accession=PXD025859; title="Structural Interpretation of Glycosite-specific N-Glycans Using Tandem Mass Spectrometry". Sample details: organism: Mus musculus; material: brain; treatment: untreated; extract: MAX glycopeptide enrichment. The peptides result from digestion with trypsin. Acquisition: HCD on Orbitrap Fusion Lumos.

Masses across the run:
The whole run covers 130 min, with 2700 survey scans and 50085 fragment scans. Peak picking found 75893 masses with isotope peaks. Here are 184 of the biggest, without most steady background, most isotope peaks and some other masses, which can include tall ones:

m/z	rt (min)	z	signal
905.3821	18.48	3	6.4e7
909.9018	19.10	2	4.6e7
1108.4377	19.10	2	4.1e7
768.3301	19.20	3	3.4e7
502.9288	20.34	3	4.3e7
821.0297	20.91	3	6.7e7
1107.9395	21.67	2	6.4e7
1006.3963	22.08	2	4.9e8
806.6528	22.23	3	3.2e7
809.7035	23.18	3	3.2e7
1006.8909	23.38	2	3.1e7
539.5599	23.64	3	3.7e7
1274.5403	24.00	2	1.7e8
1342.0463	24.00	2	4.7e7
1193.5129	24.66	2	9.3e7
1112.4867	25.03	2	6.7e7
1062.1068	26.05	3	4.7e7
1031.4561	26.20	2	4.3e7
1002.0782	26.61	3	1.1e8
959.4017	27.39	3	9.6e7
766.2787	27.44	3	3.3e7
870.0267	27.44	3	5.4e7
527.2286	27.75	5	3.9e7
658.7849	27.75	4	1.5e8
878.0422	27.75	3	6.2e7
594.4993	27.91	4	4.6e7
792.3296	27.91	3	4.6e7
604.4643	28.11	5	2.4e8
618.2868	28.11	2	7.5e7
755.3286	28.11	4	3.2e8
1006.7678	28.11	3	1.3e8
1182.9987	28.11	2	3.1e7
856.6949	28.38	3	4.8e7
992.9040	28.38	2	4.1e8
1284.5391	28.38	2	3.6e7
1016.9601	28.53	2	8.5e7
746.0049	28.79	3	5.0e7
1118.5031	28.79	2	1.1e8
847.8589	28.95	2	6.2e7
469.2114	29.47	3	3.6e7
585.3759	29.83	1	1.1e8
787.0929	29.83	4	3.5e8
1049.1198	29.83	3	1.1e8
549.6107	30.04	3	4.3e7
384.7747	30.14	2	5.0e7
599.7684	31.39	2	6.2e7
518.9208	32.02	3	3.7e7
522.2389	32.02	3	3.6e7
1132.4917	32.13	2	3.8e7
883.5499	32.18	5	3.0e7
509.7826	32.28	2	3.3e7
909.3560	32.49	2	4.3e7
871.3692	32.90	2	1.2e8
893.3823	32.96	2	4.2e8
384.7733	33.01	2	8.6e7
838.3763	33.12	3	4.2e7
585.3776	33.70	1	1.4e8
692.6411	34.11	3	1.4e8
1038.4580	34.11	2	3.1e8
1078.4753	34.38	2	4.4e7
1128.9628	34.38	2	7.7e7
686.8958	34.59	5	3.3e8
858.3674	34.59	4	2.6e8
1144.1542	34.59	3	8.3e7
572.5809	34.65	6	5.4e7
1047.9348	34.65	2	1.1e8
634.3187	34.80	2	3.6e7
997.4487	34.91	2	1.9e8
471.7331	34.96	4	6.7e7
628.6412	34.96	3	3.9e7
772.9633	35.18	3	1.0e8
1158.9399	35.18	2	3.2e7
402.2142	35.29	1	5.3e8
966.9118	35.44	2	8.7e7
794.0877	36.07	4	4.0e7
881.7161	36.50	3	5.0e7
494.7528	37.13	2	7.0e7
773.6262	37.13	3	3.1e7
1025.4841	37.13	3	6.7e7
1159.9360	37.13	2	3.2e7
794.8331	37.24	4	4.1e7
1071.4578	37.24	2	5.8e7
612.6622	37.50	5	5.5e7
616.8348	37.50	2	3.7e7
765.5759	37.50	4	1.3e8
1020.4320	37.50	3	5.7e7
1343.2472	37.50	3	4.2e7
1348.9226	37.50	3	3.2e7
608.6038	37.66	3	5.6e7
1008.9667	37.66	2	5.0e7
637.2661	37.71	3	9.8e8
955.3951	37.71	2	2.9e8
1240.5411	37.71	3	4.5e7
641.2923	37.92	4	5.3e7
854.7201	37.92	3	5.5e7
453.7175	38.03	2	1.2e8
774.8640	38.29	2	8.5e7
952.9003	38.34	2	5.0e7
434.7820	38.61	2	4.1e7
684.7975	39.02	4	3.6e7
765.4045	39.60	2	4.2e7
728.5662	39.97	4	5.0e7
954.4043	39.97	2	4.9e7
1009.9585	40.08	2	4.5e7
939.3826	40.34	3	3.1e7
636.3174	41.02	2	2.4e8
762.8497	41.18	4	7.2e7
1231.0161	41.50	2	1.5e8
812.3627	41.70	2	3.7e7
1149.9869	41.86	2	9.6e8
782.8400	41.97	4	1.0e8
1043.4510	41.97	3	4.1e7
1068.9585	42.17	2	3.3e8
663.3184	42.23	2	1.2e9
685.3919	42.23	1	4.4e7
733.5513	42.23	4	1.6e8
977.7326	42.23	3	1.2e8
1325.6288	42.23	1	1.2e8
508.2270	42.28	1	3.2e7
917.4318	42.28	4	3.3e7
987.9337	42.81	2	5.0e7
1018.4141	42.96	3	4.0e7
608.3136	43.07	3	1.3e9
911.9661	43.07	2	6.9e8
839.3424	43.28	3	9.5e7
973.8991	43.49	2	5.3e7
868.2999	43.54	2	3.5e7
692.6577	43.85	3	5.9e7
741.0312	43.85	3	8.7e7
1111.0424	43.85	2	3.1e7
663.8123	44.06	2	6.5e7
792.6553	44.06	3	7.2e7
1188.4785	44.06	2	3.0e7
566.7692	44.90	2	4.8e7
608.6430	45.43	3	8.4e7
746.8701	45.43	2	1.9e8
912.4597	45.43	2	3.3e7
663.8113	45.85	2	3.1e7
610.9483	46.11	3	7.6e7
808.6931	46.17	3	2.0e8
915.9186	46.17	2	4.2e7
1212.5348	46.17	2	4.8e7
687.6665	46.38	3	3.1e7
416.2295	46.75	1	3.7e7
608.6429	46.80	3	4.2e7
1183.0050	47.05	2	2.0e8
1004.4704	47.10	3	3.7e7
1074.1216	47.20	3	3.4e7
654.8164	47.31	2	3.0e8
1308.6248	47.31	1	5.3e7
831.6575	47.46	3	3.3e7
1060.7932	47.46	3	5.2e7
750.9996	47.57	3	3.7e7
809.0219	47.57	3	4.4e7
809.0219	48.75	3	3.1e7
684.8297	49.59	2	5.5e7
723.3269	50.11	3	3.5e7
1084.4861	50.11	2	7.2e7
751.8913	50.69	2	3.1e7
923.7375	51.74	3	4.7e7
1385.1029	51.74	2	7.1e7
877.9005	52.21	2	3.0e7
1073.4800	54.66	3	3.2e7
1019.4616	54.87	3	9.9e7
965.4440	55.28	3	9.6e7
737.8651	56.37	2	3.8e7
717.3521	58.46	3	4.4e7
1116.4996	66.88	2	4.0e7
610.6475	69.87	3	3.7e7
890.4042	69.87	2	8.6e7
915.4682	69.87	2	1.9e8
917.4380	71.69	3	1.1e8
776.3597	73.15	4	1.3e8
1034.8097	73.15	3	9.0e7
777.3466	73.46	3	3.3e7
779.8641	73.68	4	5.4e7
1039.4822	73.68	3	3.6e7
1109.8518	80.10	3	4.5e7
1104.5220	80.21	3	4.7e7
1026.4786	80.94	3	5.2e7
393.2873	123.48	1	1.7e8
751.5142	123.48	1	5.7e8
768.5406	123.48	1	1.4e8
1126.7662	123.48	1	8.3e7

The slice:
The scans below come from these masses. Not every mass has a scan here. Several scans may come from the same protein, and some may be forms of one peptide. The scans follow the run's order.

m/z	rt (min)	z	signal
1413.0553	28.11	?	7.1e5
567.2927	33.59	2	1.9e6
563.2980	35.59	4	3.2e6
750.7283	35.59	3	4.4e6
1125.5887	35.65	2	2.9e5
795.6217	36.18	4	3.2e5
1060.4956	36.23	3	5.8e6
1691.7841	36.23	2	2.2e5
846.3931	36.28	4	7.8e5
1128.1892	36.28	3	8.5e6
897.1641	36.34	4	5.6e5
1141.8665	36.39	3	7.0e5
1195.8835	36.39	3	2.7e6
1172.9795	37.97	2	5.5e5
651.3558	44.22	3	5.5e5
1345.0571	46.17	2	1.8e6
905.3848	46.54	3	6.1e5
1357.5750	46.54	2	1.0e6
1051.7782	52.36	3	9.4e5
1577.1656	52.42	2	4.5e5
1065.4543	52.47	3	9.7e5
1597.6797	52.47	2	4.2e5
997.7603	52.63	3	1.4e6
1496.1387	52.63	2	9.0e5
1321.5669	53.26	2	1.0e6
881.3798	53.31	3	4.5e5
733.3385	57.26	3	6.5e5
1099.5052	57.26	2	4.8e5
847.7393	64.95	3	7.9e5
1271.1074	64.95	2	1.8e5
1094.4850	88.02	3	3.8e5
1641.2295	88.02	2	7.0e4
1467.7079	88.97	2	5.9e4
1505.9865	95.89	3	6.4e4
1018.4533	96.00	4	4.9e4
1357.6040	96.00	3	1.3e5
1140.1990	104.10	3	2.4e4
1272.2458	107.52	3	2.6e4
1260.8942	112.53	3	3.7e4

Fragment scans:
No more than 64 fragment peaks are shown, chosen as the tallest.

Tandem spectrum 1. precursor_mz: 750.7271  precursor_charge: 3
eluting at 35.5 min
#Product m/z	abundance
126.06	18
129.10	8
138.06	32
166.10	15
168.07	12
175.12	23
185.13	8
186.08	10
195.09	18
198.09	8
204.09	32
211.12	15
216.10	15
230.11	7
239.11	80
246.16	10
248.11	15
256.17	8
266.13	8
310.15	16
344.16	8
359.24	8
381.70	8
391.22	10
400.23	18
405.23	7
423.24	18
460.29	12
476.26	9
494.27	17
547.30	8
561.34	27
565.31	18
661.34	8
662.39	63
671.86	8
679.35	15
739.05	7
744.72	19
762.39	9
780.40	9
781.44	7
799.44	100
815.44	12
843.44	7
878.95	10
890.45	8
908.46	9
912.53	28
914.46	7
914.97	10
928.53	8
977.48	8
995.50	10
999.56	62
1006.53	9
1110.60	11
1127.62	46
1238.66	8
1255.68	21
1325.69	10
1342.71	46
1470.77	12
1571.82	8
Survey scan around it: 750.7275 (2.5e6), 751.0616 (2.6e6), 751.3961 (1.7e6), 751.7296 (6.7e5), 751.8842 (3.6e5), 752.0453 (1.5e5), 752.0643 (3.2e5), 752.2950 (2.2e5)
Likeliest peptide: HTALAANTQSQQSIHTTTLAR (prob. 0.99)
Peak labels:
y1+ +R: 175.12
y2+ +A: 246.16
y3+ +L: 359.24
y4+ +T: 460.29
y5+ +T: 561.34
y6+ +T: 662.39
y7+ +H: 799.44
y7++: 400.23
y8+ +I: 912.53
y9+ +S: 999.56
y10+ +Q: 1127.62
y11+ +Q: 1255.68
y12+ +S: 1342.71
y12++: 671.86
y13+ +Q: 1470.77
y14+ +T: 1571.82
y15++ +N: 843.44
y16++ +A: 878.95
y19++ +ALA: 1006.53
b2+ +HT: 239.11
b3+ +A: 310.15
b4+ +L: 423.24
b5+ +A: 494.27
b6+ +A: 565.31
b7+ +N: 679.35
b8+ +T: 780.40
b9+ +Q: 908.46
b10+ +S: 995.50
y7-H2O+: 781.44
y7-H2O++: 391.22
y10-NH3+: 1110.60
y11-NH3+: 1238.66
y12-NH3+: 1325.69
b4-H2O+: 405.23
b5-H2O+: 476.26
b6-H2O+: 547.30
b7-H2O+: 661.34
b8-H2O+: 762.39
b8-H2O++: 381.70
b9-H2O+: 890.45
b10-H2O+: 977.48
a2+: 211.12
p-H2O+++: 744.72
int(AL): 185.13
int(NT-H2O): 198.09
int(NT): 216.10
int(TQ): 230.11
int(ALA): 256.17
int(NTQ): 344.16

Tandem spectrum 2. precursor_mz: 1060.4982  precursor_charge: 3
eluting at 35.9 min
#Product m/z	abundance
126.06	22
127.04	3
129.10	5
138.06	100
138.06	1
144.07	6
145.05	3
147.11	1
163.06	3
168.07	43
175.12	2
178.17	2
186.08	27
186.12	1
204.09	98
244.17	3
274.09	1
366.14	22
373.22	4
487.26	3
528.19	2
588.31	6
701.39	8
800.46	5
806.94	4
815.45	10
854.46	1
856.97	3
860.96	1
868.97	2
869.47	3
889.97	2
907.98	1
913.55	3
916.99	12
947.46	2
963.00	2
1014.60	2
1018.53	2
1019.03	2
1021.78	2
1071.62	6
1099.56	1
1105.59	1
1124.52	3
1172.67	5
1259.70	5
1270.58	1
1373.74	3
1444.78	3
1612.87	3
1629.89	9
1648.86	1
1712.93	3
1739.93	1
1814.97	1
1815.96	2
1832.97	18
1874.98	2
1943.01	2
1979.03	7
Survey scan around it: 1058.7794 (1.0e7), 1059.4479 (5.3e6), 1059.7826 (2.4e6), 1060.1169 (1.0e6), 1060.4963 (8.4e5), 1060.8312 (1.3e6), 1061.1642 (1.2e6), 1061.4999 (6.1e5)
Likeliest peptide: GKANSTGTLVITNPTR, glycosylated (about 1550 Da of glycan, composition uncertain) (prob. 0.90)
Peak labels:
y1+ +R: 175.12
y3+ +PT: 373.22
y4+ +N: 487.26
y5+ +T: 588.31
y6+ +I: 701.39
y7+ +V: 800.46
y8+ +L: 913.55
y9+ +T: 1014.60
y10+ +G: 1071.62
y11+ +T: 1172.67
y12+ +S: 1259.70
y13+ +N: 1373.74
y14+ +A: 1444.78
b2+ +GK: 186.12
HexNAc fragment oxonium: 138.06
HexNAc fragment oxonium: 144.07
HexNAc-2H2O oxonium: 168.07
HexNAc-H2O oxonium: 186.08
HexNAc oxonium: 204.09
HexHexNAc oxonium: 366.14
Hex2HexNAc oxonium: 528.19
Y0++: 815.45
Y1++: 916.99
Y2++: 1018.53
Y3++: 1099.56
Y0+: 1629.89
Y1+: 1832.97
Y1+Fuc+: 1979.03
Y2++ isotope: 1019.03

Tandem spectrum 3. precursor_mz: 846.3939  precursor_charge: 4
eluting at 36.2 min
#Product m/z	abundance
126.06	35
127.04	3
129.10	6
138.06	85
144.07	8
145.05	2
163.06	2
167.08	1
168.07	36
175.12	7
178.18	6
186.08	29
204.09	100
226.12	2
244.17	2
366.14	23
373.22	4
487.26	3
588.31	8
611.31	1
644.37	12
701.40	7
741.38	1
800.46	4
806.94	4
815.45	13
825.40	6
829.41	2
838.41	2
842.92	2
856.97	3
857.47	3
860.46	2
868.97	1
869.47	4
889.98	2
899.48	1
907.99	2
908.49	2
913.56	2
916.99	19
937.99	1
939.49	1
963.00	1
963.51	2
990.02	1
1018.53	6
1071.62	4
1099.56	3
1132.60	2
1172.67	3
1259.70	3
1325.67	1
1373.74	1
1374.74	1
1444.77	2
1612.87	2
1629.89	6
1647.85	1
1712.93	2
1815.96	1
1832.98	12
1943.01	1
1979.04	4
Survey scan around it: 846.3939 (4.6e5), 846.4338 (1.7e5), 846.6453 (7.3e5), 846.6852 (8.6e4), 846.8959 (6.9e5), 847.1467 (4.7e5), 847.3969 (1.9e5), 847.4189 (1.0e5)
Likeliest peptide: GKANSTGTLVITNPTR carrying about 1753 Da of N-glycan of unsettled composition (prob. 0.90)
Peak labels:
y1+ +R: 175.12
y3+ +PT: 373.22
y4+ +N: 487.26
y5+ +T: 588.31
y6+ +I: 701.40
y7+ +V: 800.46
y8+ +L: 913.56
y10+ +GT: 1071.62
y11+ +T: 1172.67
y12+ +S: 1259.70
y13+ +N: 1373.74
y14+ +A: 1444.77
HexNAc fragment oxonium: 138.06
HexNAc fragment oxonium: 144.07
HexNAc-2H2O oxonium: 168.07
HexNAc-H2O oxonium: 186.08
HexNAc oxonium: 204.09
HexHexNAc oxonium: 366.14
Y0++: 815.45
Y1++: 916.99
Y1+Fuc++: 990.02
Y2++: 1018.53
Y3++: 1099.56
Y0+: 1629.89
Y1+: 1832.98
Y1+Fuc+: 1979.04
y13+ isotope: 1374.74

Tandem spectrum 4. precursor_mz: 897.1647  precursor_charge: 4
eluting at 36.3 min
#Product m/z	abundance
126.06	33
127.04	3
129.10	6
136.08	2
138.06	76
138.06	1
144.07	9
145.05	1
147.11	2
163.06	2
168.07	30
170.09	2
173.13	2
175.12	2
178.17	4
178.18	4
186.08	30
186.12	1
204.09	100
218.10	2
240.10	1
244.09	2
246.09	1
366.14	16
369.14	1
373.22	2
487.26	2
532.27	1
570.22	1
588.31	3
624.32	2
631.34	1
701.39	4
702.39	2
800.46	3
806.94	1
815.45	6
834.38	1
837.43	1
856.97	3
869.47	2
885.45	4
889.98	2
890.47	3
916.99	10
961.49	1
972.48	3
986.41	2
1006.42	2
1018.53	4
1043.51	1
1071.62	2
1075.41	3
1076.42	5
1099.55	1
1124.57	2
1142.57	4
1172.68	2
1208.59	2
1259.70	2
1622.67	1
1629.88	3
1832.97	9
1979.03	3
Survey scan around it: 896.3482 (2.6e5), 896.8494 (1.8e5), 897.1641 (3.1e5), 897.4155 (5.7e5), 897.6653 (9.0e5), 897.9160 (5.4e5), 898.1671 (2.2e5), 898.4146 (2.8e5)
Likeliest peptide: GKANSTGTLVITNPTR, glycosylated (about 1956 Da of glycan, composition uncertain) (prob. 0.90)
Peak labels:
y1+ +R: 175.12
y3+ +PT: 373.22
y4+ +N: 487.26
y5+ +T: 588.31
y6+ +I: 701.39
y7+ +V: 800.46
y10+ +GTL: 1071.62
y11+ +T: 1172.68
y12+ +S: 1259.70
b2+ +GK: 186.12
HexNAc fragment oxonium: 138.06
HexNAc fragment oxonium: 144.07
HexNAc-2H2O oxonium: 168.07
HexNAc-H2O oxonium: 186.08
HexNAc oxonium: 204.09
HexHexNAc oxonium: 366.14
Y0++: 815.45
Y1++: 916.99
Y2++: 1018.53
Y3++: 1099.55
Y0+: 1629.88
Y1+: 1832.97
Y1+Fuc+: 1979.03

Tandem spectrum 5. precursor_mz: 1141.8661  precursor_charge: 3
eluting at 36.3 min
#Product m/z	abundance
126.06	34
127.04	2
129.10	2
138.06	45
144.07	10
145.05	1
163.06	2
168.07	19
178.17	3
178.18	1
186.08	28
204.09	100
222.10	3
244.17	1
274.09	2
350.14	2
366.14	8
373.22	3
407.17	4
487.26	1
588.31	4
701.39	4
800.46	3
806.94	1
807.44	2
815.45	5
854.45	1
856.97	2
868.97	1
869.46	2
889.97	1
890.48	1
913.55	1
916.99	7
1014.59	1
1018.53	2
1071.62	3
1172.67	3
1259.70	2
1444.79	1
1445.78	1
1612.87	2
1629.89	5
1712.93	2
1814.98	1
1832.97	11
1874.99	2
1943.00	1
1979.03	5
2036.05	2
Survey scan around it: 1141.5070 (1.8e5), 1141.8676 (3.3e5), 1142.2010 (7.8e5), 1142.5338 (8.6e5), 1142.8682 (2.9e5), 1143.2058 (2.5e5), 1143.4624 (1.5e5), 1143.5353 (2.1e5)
Likeliest peptide: GKANSTGTLVITNPTR with an N-glycan of about 1794 Da, composition not settled (prob. 0.90)
Peak labels:
y3+ +PTR: 373.22
y4+ +N: 487.26
y5+ +T: 588.31
y6+ +I: 701.39
y7+ +V: 800.46
y8+ +L: 913.55
y9+ +T: 1014.59
y10+ +G: 1071.62
y11+ +T: 1172.67
y12+ +S: 1259.70
HexNAc fragment oxonium: 138.06
HexNAc fragment oxonium: 144.07
HexNAc-2H2O oxonium: 168.07
HexNAc-H2O oxonium: 186.08
HexNAc oxonium: 204.09
HexHexNAc oxonium: 366.14
Y0++: 815.45
Y1++: 916.99
Y2++: 1018.53
Y0+: 1629.89
Y1+: 1832.97
Y1+Fuc+: 1979.03
Y2+: 2036.05

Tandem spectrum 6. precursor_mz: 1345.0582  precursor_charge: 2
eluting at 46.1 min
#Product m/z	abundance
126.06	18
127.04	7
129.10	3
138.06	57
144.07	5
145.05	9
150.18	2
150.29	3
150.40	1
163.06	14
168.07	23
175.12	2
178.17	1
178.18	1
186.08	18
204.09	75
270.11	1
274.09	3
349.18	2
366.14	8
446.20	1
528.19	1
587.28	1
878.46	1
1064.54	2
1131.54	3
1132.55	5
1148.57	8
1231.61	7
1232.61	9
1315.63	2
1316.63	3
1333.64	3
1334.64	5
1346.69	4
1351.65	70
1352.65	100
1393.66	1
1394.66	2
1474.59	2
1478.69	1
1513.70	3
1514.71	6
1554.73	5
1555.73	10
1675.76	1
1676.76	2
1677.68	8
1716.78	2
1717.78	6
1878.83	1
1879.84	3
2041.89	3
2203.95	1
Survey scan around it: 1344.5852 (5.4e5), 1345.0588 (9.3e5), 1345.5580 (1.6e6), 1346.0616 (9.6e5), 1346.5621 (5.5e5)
Likeliest peptide: GTEWLVN[Glycan:HexNAc2Hex7]SSR (prob. 0.90)
Peak labels:
y1+ +R: 175.12
y3+ +SS: 349.18
b5+: 587.28
y4-NH3+: 446.20
b3-H2O+: 270.11
HexNAc fragment oxonium: 138.06
HexNAc fragment oxonium: 144.07
HexNAc-2H2O oxonium: 168.07
HexNAc-H2O oxonium: 186.08
HexNAc oxonium: 204.09
HexHexNAc oxonium: 366.14
Hex2HexNAc oxonium: 528.19
Y0+: 1148.57
Y1+: 1351.65
Y2+: 1554.73
Y3+: 1716.78
Y4+: 1878.83
Y1+ isotope: 1352.65

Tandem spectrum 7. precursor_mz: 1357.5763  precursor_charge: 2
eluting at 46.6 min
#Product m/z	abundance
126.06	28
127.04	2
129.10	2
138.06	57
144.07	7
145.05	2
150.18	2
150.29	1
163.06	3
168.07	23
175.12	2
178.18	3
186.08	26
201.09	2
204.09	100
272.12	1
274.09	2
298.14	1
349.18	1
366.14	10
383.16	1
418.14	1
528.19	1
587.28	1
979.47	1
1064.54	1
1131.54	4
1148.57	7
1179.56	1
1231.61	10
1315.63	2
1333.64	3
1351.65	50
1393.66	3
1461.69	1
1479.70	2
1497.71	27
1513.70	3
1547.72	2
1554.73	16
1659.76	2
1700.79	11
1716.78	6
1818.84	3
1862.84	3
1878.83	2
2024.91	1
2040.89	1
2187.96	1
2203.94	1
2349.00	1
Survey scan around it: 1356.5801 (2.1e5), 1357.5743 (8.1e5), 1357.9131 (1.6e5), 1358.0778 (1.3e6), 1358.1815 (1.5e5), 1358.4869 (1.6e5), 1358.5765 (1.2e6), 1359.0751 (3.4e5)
Likeliest peptide: GTEWLVN[Glycan:HexNAc3Hex5Fuc1]SSR (prob. 0.90)
Peak labels:
y1+ +R: 175.12
y3+ +SS: 349.18
b5+: 587.28
HexNAc fragment oxonium: 138.06
HexNAc fragment oxonium: 144.07
HexNAc-2H2O oxonium: 168.07
HexNAc-H2O oxonium: 186.08
HexNAc oxonium: 204.09
HexHexNAc oxonium: 366.14
Hex2HexNAc oxonium: 528.19
Y0+: 1148.57
Y1+: 1351.65
Y1+Fuc+: 1497.71
Y2+: 1554.73
Y2+Fuc+: 1700.79
Y3+: 1716.78
Y4+: 1878.83
Y5+: 2040.89

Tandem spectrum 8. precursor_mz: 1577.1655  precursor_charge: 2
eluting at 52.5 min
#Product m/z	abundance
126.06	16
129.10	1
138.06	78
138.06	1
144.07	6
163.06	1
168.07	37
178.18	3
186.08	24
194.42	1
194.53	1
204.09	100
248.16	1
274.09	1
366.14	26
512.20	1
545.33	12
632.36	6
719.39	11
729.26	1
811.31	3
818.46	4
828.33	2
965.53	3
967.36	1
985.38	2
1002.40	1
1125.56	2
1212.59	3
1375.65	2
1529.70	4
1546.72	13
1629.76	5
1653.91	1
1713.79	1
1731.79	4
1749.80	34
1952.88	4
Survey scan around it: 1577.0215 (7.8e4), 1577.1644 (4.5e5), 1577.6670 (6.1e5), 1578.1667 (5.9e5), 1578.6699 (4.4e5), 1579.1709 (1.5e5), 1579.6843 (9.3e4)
Likeliest peptide: GN[Glycan:HexNAc4Hex4Fuc1]YSC[Carbamidomethyl]FVSSPSITK (prob. 0.90)
Peak labels:
y2+ +TK: 248.16
y5+ +PSI: 545.33
y6+ +S: 632.36
y7+ +S: 719.39
y8+ +V: 818.46
y9+ +F: 965.53
y10+ +C[Carbamidomethyl]: 1125.56
y11+ +S: 1212.59
y12+ +Y: 1375.65
b6+: 729.26
b7+ +V: 828.33
b9+ +SS: 1002.40
y1-H2O+: 129.10
b7-NH3+: 811.31
b9-NH3+: 985.38
HexNAc fragment oxonium: 138.06
HexNAc fragment oxonium: 144.07
HexNAc-2H2O oxonium: 168.07
HexNAc-H2O oxonium: 186.08
HexNAc oxonium: 204.09
HexHexNAc oxonium: 366.14
HexHexNAcFuc oxonium: 512.20
Y0+: 1546.72
Y1+: 1749.80
Y2+: 1952.88

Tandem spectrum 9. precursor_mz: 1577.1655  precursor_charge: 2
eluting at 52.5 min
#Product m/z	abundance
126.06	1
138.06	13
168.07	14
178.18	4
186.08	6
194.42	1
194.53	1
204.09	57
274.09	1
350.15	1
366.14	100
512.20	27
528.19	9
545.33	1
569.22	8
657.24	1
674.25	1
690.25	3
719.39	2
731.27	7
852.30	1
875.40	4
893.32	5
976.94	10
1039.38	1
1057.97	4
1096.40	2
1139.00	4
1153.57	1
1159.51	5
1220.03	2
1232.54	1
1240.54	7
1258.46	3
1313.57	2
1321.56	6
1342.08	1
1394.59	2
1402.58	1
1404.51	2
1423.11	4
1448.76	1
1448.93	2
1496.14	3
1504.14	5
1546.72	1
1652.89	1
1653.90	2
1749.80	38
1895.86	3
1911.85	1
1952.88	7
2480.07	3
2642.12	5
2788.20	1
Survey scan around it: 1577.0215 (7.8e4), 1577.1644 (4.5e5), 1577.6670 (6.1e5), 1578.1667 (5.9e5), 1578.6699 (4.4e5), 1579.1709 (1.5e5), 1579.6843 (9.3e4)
Likeliest peptide: no peptide assigned

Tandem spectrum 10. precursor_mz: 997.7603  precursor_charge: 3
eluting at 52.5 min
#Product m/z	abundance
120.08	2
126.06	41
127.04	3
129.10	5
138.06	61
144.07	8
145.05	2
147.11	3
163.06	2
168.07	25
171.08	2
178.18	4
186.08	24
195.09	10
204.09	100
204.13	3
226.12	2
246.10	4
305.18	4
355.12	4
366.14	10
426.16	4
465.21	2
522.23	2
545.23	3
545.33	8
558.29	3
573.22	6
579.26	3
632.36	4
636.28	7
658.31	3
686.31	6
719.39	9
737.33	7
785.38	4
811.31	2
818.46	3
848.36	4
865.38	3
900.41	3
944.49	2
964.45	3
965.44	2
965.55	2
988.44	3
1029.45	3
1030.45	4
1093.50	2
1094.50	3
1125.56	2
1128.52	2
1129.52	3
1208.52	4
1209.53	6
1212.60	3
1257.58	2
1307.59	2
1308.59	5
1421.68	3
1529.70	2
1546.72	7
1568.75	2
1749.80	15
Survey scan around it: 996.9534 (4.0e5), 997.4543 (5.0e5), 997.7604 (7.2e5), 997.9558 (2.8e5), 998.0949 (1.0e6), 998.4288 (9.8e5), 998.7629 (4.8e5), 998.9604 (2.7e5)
Likeliest peptide: GNYSC[Carbamidomethyl]FVSSPSITK plus an N-glycan near 1445 Da; its composition is open (prob. 0.90)
Peak labels:
y1+ +K: 147.11
y5+: 545.33
y6+ +S: 632.36
y7+ +S: 719.39
y8+ +V: 818.46
y10+ +C[Carbamidomethyl]F: 1125.56
y11+ +S: 1212.60
y1-H2O+: 129.10
b7-NH3+: 811.31
HexNAc fragment oxonium: 138.06
HexNAc fragment oxonium: 144.07
HexNAc-2H2O oxonium: 168.07
HexNAc-H2O oxonium: 186.08
HexNAc oxonium: 204.09
HexHexNAc oxonium: 366.14
Y0+: 1546.72
Y1+: 1749.80
immonium F: 120.08

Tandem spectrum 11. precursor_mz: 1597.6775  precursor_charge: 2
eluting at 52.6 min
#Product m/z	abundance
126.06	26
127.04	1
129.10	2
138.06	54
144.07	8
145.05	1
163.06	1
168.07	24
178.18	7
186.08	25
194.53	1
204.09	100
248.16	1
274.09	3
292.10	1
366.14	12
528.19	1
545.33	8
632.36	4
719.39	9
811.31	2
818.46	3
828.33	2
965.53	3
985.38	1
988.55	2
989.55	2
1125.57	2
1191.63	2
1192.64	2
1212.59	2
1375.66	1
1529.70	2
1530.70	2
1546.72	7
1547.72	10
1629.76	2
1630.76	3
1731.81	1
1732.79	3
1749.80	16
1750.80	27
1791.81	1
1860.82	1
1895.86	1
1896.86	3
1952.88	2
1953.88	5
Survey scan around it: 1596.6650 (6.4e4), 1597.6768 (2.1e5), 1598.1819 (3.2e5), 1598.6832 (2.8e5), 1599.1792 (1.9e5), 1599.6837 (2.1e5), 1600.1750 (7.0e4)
Likeliest peptide: GNYSC[Carbamidomethyl]FVSSPSITK plus an N-glycan near 1648 Da; its composition is open (prob. 0.90)
Peak labels:
y2+ +TK: 248.16
y5+ +PSI: 545.33
y6+ +S: 632.36
y7+ +S: 719.39
y8+ +V: 818.46
y9+ +F: 965.53
y10+ +C[Carbamidomethyl]: 1125.57
y11+ +S: 1212.59
y12+ +Y: 1375.66
b7+: 828.33
y1-H2O+: 129.10
b7-NH3+: 811.31
b9-NH3+: 985.38
HexNAc fragment oxonium: 138.06
HexNAc fragment oxonium: 144.07
HexNAc-2H2O oxonium: 168.07
HexNAc-H2O oxonium: 186.08
HexNAc oxonium: 204.09
HexHexNAc oxonium: 366.14
Hex2HexNAc oxonium: 528.19
Y0+: 1546.72
Y1+: 1749.80
Y1+Fuc+: 1895.86
Y2+: 1952.88
Y0+ isotope: 1547.72
Y1+ isotope: 1750.80
Y1+Fuc+ isotope: 1896.86
Y2+ isotope: 1953.88

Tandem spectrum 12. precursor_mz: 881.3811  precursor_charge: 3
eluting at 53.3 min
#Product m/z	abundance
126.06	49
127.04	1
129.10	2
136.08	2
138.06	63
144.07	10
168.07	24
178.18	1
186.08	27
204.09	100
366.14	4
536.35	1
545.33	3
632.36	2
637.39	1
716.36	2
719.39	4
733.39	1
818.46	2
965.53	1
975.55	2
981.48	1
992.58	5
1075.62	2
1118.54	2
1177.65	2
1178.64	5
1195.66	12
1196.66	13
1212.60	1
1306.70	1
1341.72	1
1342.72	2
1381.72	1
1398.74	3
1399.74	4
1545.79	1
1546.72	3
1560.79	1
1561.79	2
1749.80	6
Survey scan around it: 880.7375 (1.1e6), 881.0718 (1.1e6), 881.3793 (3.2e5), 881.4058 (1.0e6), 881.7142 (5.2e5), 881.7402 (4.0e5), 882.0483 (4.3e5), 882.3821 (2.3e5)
Likeliest peptide: GN[Glycan:HexNAc3Hex3]YSC[Carbamidomethyl]FVSSPSITK (prob. 0.90)
Peak labels:
y5+: 545.33
y6+ +S: 632.36
y7+ +S: 719.39
y8+ +V: 818.46
y9+ +F: 965.53
y11+ +SC[Carbamidomethyl]: 1212.60
y1-H2O+: 129.10
HexNAc fragment oxonium: 138.06
HexNAc fragment oxonium: 144.07
HexNAc-2H2O oxonium: 168.07
HexNAc-H2O oxonium: 186.08
HexNAc oxonium: 204.09
HexHexNAc oxonium: 366.14
Y0+: 1546.72
Y1+: 1749.80
immonium Y: 136.08

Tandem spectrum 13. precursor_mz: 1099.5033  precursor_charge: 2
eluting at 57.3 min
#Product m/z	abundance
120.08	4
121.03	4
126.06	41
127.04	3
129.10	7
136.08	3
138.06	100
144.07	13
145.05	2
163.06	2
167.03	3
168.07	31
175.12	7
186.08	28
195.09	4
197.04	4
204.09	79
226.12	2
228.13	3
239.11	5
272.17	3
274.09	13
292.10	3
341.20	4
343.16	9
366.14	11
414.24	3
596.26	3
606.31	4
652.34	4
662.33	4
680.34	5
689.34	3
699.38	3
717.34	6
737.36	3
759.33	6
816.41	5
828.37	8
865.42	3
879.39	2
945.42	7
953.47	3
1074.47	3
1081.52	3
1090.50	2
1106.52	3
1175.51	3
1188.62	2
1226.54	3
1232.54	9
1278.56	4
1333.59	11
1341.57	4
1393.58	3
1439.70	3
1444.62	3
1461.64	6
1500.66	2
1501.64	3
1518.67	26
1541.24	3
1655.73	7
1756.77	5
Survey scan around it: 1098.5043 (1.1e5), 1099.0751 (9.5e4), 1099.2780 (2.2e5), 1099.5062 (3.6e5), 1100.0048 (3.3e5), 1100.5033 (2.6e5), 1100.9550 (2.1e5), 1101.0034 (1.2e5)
Likeliest peptide: GGLDVTHGQTGTESVYC[Carbamidomethyl]NFR (prob. 0.99)
Peak labels:
y1+ +R: 175.12
y4+ +C[Carbamidomethyl]NF: 596.26
y5+ +Y: 759.33
y7+ +SV: 945.42
y8+ +E: 1074.47
y9+ +T: 1175.51
y10+ +G: 1232.54
y11+ +T: 1333.59
y12+ +Q: 1461.64
y13+ +G: 1518.67
y14+ +H: 1655.73
y14++: 828.37
y15+ +T: 1756.77
b3+ +GGL: 228.13
b4+ +D: 343.16
b7+ +VTH: 680.34
b8+ +G: 737.36
b9+ +Q: 865.42
y12-NH3+: 1444.62
y13-H2O+: 1500.66
y13-NH3+: 1501.64
b7-H2O+: 662.33
b12-H2O+: 1106.52
a7+: 652.34
p-H2O++: 1090.50
immonium F: 120.08
immonium Y: 136.08

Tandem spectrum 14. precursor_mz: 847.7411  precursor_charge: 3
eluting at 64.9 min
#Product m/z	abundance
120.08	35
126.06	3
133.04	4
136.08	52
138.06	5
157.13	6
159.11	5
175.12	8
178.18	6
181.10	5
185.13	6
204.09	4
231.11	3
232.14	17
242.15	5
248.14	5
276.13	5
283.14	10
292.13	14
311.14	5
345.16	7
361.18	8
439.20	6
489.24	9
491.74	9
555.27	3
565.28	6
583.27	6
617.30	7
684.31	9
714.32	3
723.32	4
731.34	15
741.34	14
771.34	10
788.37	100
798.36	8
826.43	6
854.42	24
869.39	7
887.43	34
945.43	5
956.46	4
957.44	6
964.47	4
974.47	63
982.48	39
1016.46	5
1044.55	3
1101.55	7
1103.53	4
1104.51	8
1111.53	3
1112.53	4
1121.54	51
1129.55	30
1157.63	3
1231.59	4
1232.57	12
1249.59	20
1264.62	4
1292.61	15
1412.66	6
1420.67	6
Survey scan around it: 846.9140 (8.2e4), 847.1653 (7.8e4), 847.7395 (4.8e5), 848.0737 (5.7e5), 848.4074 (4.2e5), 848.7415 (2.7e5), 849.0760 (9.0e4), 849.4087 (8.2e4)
Likeliest peptide: LAC[Carbamidomethyl]THTGIQFYQFSVGNQQEGR (prob. 0.99)
Peak labels:
y1+ +R: 175.12
y2+ +G: 232.14
y3+ +E: 361.18
y3++: 181.10
y4+ +Q: 489.24
y5+ +Q: 617.30
y6+ +N: 731.34
y7+ +G: 788.37
y8+ +V: 887.43
y9+ +S: 974.47
y10+ +F: 1121.54
y11+ +Q: 1249.59
y12+ +Y: 1412.66
b2+ +LA: 185.13
b3+ +C[Carbamidomethyl]: 345.16
b5+ +TH: 583.27
b6+ +T: 684.31
b7+ +G: 741.34
b8+ +I: 854.42
b9+ +Q: 982.48
b9++: 491.74
b10+ +F: 1129.55
b10++: 565.28
b11+ +Y: 1292.61
b12+ +Q: 1420.67
y6-NH3+: 714.32
y7-NH3+: 771.34
y9-H2O+: 956.46
y9-NH3+: 957.44
y10-H2O+: 1103.53
y10-NH3+: 1104.51
y11-H2O+: 1231.59
y11-NH3+: 1232.57
b7-H2O+: 723.32
b9-H2O+: 964.47
b10-H2O+: 1111.53
b10-NH3+: 1112.53
a2+: 157.13
a5+: 555.27
a8+: 826.43
a10+: 1101.55
a11+: 1264.62
int(IQ): 242.15
int(QF-CO): 248.14
int(QF): 276.13
int(FY-CO): 283.14
int(YQ): 292.13
int(FY): 311.14
int(QFY): 439.20
immonium F: 120.08
immonium C(cam): 133.04
immonium Y: 136.08

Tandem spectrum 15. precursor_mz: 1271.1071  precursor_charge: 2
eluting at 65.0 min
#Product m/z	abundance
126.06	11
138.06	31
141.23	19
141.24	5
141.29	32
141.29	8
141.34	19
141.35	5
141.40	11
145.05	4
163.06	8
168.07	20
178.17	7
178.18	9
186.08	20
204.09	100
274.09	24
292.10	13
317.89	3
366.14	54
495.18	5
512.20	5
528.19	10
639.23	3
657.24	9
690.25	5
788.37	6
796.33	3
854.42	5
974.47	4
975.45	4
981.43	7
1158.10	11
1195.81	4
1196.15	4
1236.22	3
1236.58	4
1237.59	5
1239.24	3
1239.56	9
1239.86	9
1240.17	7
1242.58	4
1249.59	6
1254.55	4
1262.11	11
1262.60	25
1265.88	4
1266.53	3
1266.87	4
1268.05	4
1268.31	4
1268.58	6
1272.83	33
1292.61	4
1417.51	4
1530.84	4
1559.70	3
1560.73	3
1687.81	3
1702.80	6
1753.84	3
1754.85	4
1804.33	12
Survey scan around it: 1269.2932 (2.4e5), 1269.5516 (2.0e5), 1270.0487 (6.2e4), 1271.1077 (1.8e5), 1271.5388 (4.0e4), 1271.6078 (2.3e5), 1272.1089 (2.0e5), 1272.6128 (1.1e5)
Same neutral mass as scan 14, in a different charge state and at about the same time. The peaks in common include that scan's b8+, b11+, y7+, y9+ and y11+.
Likeliest peptide: LAC[Carbamidomethyl]THTGIQFYQFSVGNQQEGR (prob. 0.60) or none of these (prob. 0.40)
Peak labels:
y7+: 788.37
y9+ +SV: 974.47
y11+ +QF: 1249.59
b8+: 854.42
b11+ +QFY: 1292.61
b15+: 1753.84
p-H2O++: 1262.11
p-NH3++: 1262.60
b15+ isotope: 1754.85

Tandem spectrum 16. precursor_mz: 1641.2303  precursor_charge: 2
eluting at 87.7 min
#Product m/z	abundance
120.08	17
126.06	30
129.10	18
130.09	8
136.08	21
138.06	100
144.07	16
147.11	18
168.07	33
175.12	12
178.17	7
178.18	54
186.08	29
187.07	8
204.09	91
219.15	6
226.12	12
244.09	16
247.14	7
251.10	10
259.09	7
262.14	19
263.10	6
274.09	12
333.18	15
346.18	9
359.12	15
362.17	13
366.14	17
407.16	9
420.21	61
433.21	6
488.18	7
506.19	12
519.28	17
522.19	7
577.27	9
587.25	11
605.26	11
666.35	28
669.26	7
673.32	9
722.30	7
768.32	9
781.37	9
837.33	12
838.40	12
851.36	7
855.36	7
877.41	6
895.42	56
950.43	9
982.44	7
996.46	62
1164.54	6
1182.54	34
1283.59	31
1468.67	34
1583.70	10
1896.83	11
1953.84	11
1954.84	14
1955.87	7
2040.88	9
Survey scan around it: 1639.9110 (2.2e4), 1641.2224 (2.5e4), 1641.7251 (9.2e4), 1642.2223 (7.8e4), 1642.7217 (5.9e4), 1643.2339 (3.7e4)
Likeliest peptide: VFDAGDYSLLC[Carbamidomethyl]SGPSEN[Deamidated]GQTWTGGDFVSADK (prob. 0.99)
Peak labels:
y1+ +K: 147.11
y2+ +D: 262.14
y3+ +A: 333.18
y4+ +S: 420.21
y5+ +V: 519.28
y6+ +F: 666.35
y7+ +D: 781.37
y9+ +GG: 895.42
y10+ +T: 996.46
y11+ +W: 1182.54
y12+ +T: 1283.59
y14+ +GQ: 1468.67
y15+ +N[Deamidated]: 1583.70
y18+ +PSE: 1896.83
y19+ +G: 1953.84
y20+ +S: 2040.88
b2+ +VF: 247.14
b3+ +D: 362.17
b4+ +A: 433.21
b6+ +GD: 605.26
b7+ +Y: 768.32
b8+ +S: 855.36
y1-H2O+: 129.10
y1-NH3+: 130.09
y9-H2O+: 877.41
y11-H2O+: 1164.54
b6-H2O+: 587.25
b9-H2O+: 950.43
a2+: 219.15
a6+: 577.27
int(DA): 187.07
int(DAG): 244.09
int(YS): 251.10
int(FD): 263.10
int(DAGD): 359.12
int(AGDY): 407.16
immonium F: 120.08
immonium Y: 136.08
y19+ isotope: 1954.84

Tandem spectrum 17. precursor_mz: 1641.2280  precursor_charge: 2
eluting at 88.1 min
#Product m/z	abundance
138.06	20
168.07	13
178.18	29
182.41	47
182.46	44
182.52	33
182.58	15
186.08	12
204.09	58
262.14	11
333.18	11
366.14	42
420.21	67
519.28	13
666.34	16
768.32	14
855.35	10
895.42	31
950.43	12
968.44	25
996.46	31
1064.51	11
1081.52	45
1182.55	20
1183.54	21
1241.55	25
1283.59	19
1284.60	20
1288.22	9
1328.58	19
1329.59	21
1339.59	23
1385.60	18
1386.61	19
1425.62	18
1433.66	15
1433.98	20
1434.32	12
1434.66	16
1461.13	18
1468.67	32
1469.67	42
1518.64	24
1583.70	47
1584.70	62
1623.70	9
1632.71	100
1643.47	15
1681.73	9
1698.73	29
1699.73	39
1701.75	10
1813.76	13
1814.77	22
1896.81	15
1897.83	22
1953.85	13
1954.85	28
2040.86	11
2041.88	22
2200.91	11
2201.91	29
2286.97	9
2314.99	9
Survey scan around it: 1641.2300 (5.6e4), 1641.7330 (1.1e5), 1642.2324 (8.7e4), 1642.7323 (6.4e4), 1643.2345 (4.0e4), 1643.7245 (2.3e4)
The same precursor as scan 16 and at about the same time. Shared peaks include scan 16's y10+, y11+, y12+, y14+, y15+, y18+, y19+ and y20+.
Likeliest peptide: VFDAGDYSLLC[Carbamidomethyl]SGPSEN[Deamidated]GQTWTGGDFVSADK (prob. 0.98)
Peak labels:
y2+ +DK: 262.14
y3+ +A: 333.18
y4+ +S: 420.21
y5+ +V: 519.28
y6+ +F: 666.34
y9+ +GGD: 895.42
y10+ +T: 996.46
y11+ +W: 1182.55
y12+ +T: 1283.59
y14+ +GQ: 1468.67
y15+ +N[Deamidated]: 1583.70
y18+ +PSE: 1896.81
y19+ +G: 1953.85
y20+ +S: 2040.86
y21+ +C[Carbamidomethyl]: 2200.91
b7+: 768.32
b8+ +S: 855.35
b9+ +L: 968.44
b10+ +L: 1081.52
b11+ +C[Carbamidomethyl]: 1241.55
b12+ +S: 1328.58
b13+ +G: 1385.60
b16+ +PSE: 1698.73
b17+ +N[Deamidated]: 1813.76
b9-H2O+: 950.43
p-NH3++: 1632.71
y11+ isotope: 1183.54
y12+ isotope: 1284.60
b12+ isotope: 1329.59
b13+ isotope: 1386.61
y14+ isotope: 1469.67
y15+ isotope: 1584.70
b16+ isotope: 1699.73
b17+ isotope: 1814.77
y19+ isotope: 1954.85
y20+ isotope: 2041.88
y21+ isotope: 2201.91

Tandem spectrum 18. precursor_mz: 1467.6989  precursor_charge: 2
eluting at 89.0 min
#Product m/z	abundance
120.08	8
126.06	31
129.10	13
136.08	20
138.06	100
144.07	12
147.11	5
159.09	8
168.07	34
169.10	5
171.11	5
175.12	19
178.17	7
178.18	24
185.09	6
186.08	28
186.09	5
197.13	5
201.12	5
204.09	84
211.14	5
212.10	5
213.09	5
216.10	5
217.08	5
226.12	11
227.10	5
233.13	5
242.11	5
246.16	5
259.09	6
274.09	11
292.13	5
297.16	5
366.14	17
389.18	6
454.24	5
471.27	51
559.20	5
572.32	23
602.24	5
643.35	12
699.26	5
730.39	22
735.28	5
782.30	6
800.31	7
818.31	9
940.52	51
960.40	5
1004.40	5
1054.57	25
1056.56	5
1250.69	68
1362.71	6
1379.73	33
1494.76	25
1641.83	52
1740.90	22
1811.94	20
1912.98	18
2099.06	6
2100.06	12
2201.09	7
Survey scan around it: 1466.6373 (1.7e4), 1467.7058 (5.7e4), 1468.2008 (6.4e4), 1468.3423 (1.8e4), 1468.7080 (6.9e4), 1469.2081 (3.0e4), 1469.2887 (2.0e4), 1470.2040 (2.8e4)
Likeliest peptide: SESDSAGTTWTAVFDEPVNPLSATPGAAR (prob. 0.99)
Peak labels:
y1+ +R: 175.12
y2+ +A: 246.16
y5+ +PGA: 471.27
y6+ +T: 572.32
y7+ +A: 643.35
y8+ +S: 730.39
y10+ +PL: 940.52
y11+ +N: 1054.57
y13+ +PV: 1250.69
y14+ +E: 1379.73
y15+ +D: 1494.76
y16+ +F: 1641.83
y17+ +V: 1740.90
y18+ +A: 1811.94
y19+ +T: 1912.98
y20+ +W: 2099.06
b2+ +SE: 217.08
b8+: 735.28
y5-NH3+: 454.24
y14-NH3+: 1362.71
b6-H2O+: 559.20
b9-H2O+: 818.31
b10-H2O+: 1004.40
int(AV): 171.11
int(PV): 197.13
int(LS): 201.12
int(PL): 211.14
int(NP): 212.10
int(SAG): 216.10
int(PGA): 226.12
int(EP): 227.10
int(PGAA): 297.16
int(TTW): 389.18
immonium F: 120.08
immonium W: 159.09
y20+ isotope: 2100.06

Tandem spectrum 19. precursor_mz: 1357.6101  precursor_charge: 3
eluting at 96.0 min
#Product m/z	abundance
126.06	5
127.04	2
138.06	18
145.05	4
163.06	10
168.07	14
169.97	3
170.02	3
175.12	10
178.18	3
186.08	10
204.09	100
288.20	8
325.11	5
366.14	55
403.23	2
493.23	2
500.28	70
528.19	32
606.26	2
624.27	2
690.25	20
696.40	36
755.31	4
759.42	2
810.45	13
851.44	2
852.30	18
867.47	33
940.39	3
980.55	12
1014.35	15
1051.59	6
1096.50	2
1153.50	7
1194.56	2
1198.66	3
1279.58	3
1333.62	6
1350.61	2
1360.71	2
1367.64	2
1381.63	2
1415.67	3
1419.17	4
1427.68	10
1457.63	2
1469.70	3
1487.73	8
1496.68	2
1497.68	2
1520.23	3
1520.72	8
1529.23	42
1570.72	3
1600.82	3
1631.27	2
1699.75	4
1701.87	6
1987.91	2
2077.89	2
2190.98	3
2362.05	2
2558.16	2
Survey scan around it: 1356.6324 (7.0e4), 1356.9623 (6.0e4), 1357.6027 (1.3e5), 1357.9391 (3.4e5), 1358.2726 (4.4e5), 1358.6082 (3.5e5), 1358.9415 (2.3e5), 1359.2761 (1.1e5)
Likeliest peptide: DIYTMMGQNVTLEC[Carbamidomethyl]FALGNPVPDIR carrying about 1216 Da of N-glycan of unsettled composition (prob. 0.90)
Peak labels:
y1+ +R: 175.12
y2+ +I: 288.20
y3+ +D: 403.23
y4+ +P: 500.28
y6+ +PV: 696.40
y7+ +N: 810.45
y8+ +G: 867.47
y9+ +L: 980.55
y10+ +A: 1051.59
y11+ +F: 1198.66
y13+ +EC[Carbamidomethyl]: 1487.73
y14+ +L: 1600.82
y15+ +T: 1701.87
y15++: 851.44
b4+: 493.23
b5+ +M: 624.27
b6+ +M: 755.31
b8+ +GQ: 940.39
b10+ +NV: 1153.50
b12+ +TL: 1367.64
b13+ +E: 1496.68
b17+: 1987.91
b5-H2O+: 606.26
b12-NH3+: 1350.61
HexNAc fragment oxonium: 138.06
HexNAc-2H2O oxonium: 168.07
HexNAc-H2O oxonium: 186.08
HexNAc oxonium: 204.09
HexHexNAc oxonium: 366.14
Hex2HexNAc oxonium: 528.19
Y0++: 1427.68
Y1++: 1529.23
b13+ isotope: 1497.68

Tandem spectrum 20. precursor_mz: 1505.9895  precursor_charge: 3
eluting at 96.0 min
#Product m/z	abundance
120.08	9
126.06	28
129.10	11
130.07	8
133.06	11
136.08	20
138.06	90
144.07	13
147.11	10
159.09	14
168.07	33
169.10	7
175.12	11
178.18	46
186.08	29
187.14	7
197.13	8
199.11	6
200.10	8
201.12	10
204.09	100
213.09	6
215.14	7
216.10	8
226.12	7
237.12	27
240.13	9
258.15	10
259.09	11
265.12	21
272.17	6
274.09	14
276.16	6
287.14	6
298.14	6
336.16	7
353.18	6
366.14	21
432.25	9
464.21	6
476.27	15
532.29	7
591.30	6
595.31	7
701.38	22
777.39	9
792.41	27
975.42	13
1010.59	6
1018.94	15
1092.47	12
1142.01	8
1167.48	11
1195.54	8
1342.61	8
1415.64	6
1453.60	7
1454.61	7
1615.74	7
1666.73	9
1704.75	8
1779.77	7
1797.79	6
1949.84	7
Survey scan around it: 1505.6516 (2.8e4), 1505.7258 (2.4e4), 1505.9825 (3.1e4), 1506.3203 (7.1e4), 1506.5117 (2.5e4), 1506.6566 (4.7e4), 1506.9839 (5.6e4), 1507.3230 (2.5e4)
Likeliest peptide: TYAQSQGWWTGDDEFNFAQVFSPADDRLDC[Carbamidomethyl]C[Carbamidomethyl]AGQDSLEK picked at isotope +1 (prob. 0.80) or none of these (prob. 0.20)
Peak labels:
y1+ +K: 147.11
y2+ +E: 276.16
y4+ +SL: 476.27
y5+ +D: 591.30
y10+: 1167.48
y14+: 1666.73
y17+ +PAD: 1949.84
y17++: 975.42
y18++ +S: 1018.94
y19++ +F: 1092.47
y20++ +V: 1142.01
b2+ +TY: 265.12
b3+ +A: 336.16
b4+ +Q: 464.21
y1-H2O+: 129.10
y2-H2O+: 258.15
a2+: 237.12
int(AQS): 287.14
immonium F: 120.08
immonium Y: 136.08
immonium W: 159.09

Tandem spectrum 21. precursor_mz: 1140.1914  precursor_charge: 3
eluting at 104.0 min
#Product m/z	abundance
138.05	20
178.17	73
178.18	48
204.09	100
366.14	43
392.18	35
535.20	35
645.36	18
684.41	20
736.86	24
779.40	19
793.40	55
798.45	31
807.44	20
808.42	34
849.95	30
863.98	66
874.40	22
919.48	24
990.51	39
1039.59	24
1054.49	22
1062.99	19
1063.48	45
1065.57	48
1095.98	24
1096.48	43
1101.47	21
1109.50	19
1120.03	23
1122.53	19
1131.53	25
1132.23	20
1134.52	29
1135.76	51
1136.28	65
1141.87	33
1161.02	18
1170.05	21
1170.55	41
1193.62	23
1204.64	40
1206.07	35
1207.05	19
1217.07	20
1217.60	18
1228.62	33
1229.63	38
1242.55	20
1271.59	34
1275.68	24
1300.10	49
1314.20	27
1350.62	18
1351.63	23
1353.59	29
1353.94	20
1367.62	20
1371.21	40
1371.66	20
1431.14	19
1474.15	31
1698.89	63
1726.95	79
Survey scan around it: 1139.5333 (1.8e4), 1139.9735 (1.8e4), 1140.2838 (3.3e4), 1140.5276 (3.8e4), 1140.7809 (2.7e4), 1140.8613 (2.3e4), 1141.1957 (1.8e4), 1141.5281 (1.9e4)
Likeliest peptide: LYDVTFENAGMYQC[Carbamidomethyl]IAENAYGSIYANAELK (prob. 0.60) or none of these (prob. 0.40)
Peak labels:
y6+: 645.36
y7+ +Y: 808.42
y10+ +GSI: 1065.57
y11+ +Y: 1228.62
b3+ +LYD: 392.18
y9-H2O+: 990.51
p-NH3+++: 1134.52
y11+ isotope: 1229.63

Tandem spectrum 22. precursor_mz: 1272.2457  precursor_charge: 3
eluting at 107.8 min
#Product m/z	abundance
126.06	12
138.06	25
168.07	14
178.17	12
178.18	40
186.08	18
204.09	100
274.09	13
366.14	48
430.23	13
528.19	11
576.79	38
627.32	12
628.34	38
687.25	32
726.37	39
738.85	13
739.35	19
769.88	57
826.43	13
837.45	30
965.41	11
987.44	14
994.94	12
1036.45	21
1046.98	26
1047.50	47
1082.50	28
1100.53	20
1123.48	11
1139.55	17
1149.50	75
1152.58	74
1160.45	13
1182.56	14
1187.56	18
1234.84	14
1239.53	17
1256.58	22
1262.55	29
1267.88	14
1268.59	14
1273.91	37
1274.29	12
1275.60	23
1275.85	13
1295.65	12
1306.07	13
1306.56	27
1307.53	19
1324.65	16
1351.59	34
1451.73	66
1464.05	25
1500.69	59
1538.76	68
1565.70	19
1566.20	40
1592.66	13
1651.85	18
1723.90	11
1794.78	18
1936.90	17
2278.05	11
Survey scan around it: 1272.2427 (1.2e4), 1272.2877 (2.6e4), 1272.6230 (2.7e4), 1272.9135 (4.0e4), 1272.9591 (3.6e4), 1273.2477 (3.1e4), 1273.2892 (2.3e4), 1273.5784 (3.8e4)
Likeliest peptide: QGLEAMDEILSSP[Oxidation]EPPDPAEVGDLFYDC[Carbamidomethyl]VDTEMK picked at isotope +1 (prob. 0.30) or QGLEAM[Oxidation]DEILSSPEPPDPAEVGDLFYDC[Carbamidomethyl]VDTEMK picked at isotope +1 (prob. 0.15) or QGLEAMDEILSSPEP[Oxidation]PDPAEVGDLFYDC[Carbamidomethyl]VDTEMK picked at isotope +1 (prob. 0.05) or QGLEAMDEILSSPEPP[Oxidation]DPAEVGDLFYDC[Carbamidomethyl]VDTEMK picked at isotope +1 (prob. 0.05) or none of these (prob. 0.45)
Positional isomers that this scan does not fully resolve.
Peak labels for the first candidate:
y9+: 1160.45
y10+ +F: 1307.53
y13+ +GDL: 1592.66
y17++: 994.94
y20++ +PPD: 1149.50
b9+: 987.44
b10+ +L: 1100.53
b11+ +S: 1187.56
b12-H2O+: 1256.58

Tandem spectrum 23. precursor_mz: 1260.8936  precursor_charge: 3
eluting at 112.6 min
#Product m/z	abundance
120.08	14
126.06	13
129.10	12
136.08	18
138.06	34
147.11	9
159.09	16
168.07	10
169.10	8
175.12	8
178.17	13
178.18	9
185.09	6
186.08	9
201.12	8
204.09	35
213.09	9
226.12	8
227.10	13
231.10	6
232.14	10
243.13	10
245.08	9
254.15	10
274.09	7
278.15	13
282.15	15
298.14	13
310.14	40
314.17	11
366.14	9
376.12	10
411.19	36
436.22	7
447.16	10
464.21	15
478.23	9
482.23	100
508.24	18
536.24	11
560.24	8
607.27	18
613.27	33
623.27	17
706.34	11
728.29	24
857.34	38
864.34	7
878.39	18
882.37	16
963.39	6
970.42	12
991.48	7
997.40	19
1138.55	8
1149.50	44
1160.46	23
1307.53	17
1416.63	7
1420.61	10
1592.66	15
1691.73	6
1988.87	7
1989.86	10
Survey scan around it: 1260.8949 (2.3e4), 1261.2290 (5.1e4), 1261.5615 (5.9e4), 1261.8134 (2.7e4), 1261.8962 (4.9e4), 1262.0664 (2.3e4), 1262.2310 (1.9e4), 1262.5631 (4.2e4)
Likeliest peptide: [Gln->pyro-Glu]-QGLEAMDEILSSPEPPDPAEVGDLFYDC[Carbamidomethyl]VDTEMK (prob. 0.99)
Peak labels:
y1+ +K: 147.11
y2+ +M: 278.15
y4+ +TE: 508.24
y5+ +D: 623.27
y7+ +C[Carbamidomethyl]V: 882.37
y8+ +D: 997.40
y9+ +Y: 1160.46
y10+ +F: 1307.53
y11+ +L: 1420.61
y13+ +GD: 1592.66
y14+ +V: 1691.73
y17+ +PAE: 1988.87
y20++ +PPD: 1149.50
b3+ +[Gln->pyro-Glu]-QGL: 282.15
b4+ +E: 411.19
b5+ +A: 482.23
b6+ +M: 613.27
b7+ +D: 728.29
b8+ +E: 857.34
b9+ +I: 970.42
y1-H2O+: 129.10
b5-H2O+: 464.21
a3+: 254.15
int(PA): 169.10
int(SP): 185.09
int(LS): 201.12
int(PD): 213.09
int(PE): 227.10
int(TE): 231.10
int(LE): 243.13
int(DE): 245.08
int(PAE): 298.14
int(PPD): 310.14
int(LEA): 314.17
int(MDE): 376.12
int(EAMD): 447.16
int(PPDPA): 478.23
int(PEPPD): 536.24
int(PPDPAE): 607.27
immonium F: 120.08
immonium Y: 136.08
y17+ isotope: 1989.86

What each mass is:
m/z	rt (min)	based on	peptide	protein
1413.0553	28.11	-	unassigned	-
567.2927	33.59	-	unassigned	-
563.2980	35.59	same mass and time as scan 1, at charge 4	HTALAANTQSQQSIHTTTLAR	Wdr7
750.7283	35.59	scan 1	HTALAANTQSQQSIHTTTLAR	Wdr7
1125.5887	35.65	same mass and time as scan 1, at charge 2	HTALAANTQSQQSIHTTTLAR	Wdr7
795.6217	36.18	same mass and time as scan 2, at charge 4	GKANSTGTLVITNPTR with an N-glycan of about 1550 Da, composition not settled	Cntn1
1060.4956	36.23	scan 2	GKANSTGTLVITNPTR plus an N-glycan near 1550 Da; its composition is open	Cntn1
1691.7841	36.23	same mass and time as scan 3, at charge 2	GKANSTGTLVITNPTR carrying about 1753 Da of N-glycan of unsettled composition	Cntn1
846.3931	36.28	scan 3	GKANSTGTLVITNPTR plus an N-glycan near 1753 Da; its composition is open	Cntn1
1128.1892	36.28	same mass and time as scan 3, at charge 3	GKANSTGTLVITNPTR plus an N-glycan near 1753 Da; its composition is open	Cntn1
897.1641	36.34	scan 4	GKANSTGTLVITNPTR carrying about 1956 Da of N-glycan of unsettled composition	Cntn1
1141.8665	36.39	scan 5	GKANSTGTLVITNPTR plus an N-glycan near 1794 Da; its composition is open	Cntn1
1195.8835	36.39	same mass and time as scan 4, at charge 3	GKANSTGTLVITNPTR, glycosylated (about 1956 Da of glycan, composition uncertain)	Cntn1
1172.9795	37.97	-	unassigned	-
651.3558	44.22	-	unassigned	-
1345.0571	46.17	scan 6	GTEWLVN[Glycan:HexNAc2Hex7]SSR	Cntn1
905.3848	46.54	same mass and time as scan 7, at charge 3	GTEWLVN[Glycan:HexNAc3Hex5Fuc1]SSR	Cntn1
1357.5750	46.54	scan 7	GTEWLVN[Glycan:HexNAc3Hex5Fuc1]SSR	Cntn1
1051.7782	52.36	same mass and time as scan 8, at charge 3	GN[Glycan:HexNAc4Hex4Fuc1]YSC[Carbamidomethyl]FVSSPSITK	Cntn1
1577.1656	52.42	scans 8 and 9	GN[Glycan:HexNAc4Hex4Fuc1]YSC[Carbamidomethyl]FVSSPSITK	Cntn1
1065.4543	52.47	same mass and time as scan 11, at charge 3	GNYSC[Carbamidomethyl]FVSSPSITK plus an N-glycan near 1648 Da; its composition is open	Cntn1
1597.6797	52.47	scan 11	GNYSC[Carbamidomethyl]FVSSPSITK with an N-glycan of about 1648 Da, composition not settled	Cntn1
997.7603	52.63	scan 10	GNYSC[Carbamidomethyl]FVSSPSITK plus an N-glycan near 1445 Da; its composition is open	Cntn1
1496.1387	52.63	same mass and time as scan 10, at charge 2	GNYSC[Carbamidomethyl]FVSSPSITK, glycosylated (about 1445 Da of glycan, composition uncertain)	Cntn1
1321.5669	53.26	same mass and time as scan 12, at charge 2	GN[Glycan:HexNAc3Hex3]YSC[Carbamidomethyl]FVSSPSITK	Cntn1
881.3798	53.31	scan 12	GN[Glycan:HexNAc3Hex3]YSC[Carbamidomethyl]FVSSPSITK	Cntn1
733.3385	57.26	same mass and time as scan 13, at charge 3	GGLDVTHGQTGTESVYC[Carbamidomethyl]NFR	Rap1gap
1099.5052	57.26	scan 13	GGLDVTHGQTGTESVYC[Carbamidomethyl]NFR	Rap1gap
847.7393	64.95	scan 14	LAC[Carbamidomethyl]THTGIQFYQFSVGNQQEGR	Wdr7
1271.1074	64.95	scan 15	LAC[Carbamidomethyl]THTGIQFYQFSVGNQQEGR (uncertain)	Wdr7, if the peptide is right
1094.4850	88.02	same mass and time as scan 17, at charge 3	VFDAGDYSLLC[Carbamidomethyl]SGPSEN[Deamidated]GQTWTGGDFVSADK	Wdr7
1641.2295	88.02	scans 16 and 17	VFDAGDYSLLC[Carbamidomethyl]SGPSEN[Deamidated]GQTWTGGDFVSADK	Wdr7
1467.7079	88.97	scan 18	SESDSAGTTWTAVFDEPVNPLSATPGAAR	Ppp6r2
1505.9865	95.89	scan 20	TYAQSQGWWTGDDEFNFAQVFSPADDRLDC[Carbamidomethyl]C[Carbamidomethyl]AGQDSLEK picked at isotope +1 (uncertain)	Scrn1, if the peptide is right
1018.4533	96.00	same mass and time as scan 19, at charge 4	DIYTMMGQNVTLEC[Carbamidomethyl]FALGNPVPDIR plus an N-glycan near 1216 Da; its composition is open	Cntn1
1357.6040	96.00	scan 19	DIYTMMGQNVTLEC[Carbamidomethyl]FALGNPVPDIR plus an N-glycan near 1216 Da; its composition is open	Cntn1
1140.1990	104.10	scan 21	LYDVTFENAGMYQC[Carbamidomethyl]IAENAYGSIYANAELK (uncertain)	Cntn1, if the peptide is right
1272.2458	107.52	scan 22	QGLEAMDEILSSP[Oxidation]EPPDPAEVGDLFYDC[Carbamidomethyl]VDTEMK picked at isotope +1 (only a guess)	Scrn1, if the peptide is right
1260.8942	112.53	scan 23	[Gln->pyro-Glu]-QGLEAMDEILSSPEPPDPAEVGDLFYDC[Carbamidomethyl]VDTEMK	Scrn1

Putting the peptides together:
- Scans 1, 14, 16 and 17: 3 peptides of WD repeat-containing protein 7 (Wdr7, Q920I9). These scans cover residues 107-128, 240-270 and 1280-1300 of its 1489 residues. Scan 15 may belong here too.
- Scans 2, 3, 4, 5, 6, 7, 8, 10, 11, 12 and 19: 4 peptides of Contactin-1 (Cntn1, P12960). These scans cover residues 207-220, 250-274, 451-460 and 491-506 of its 1020 residues. Scan 21 may belong here too.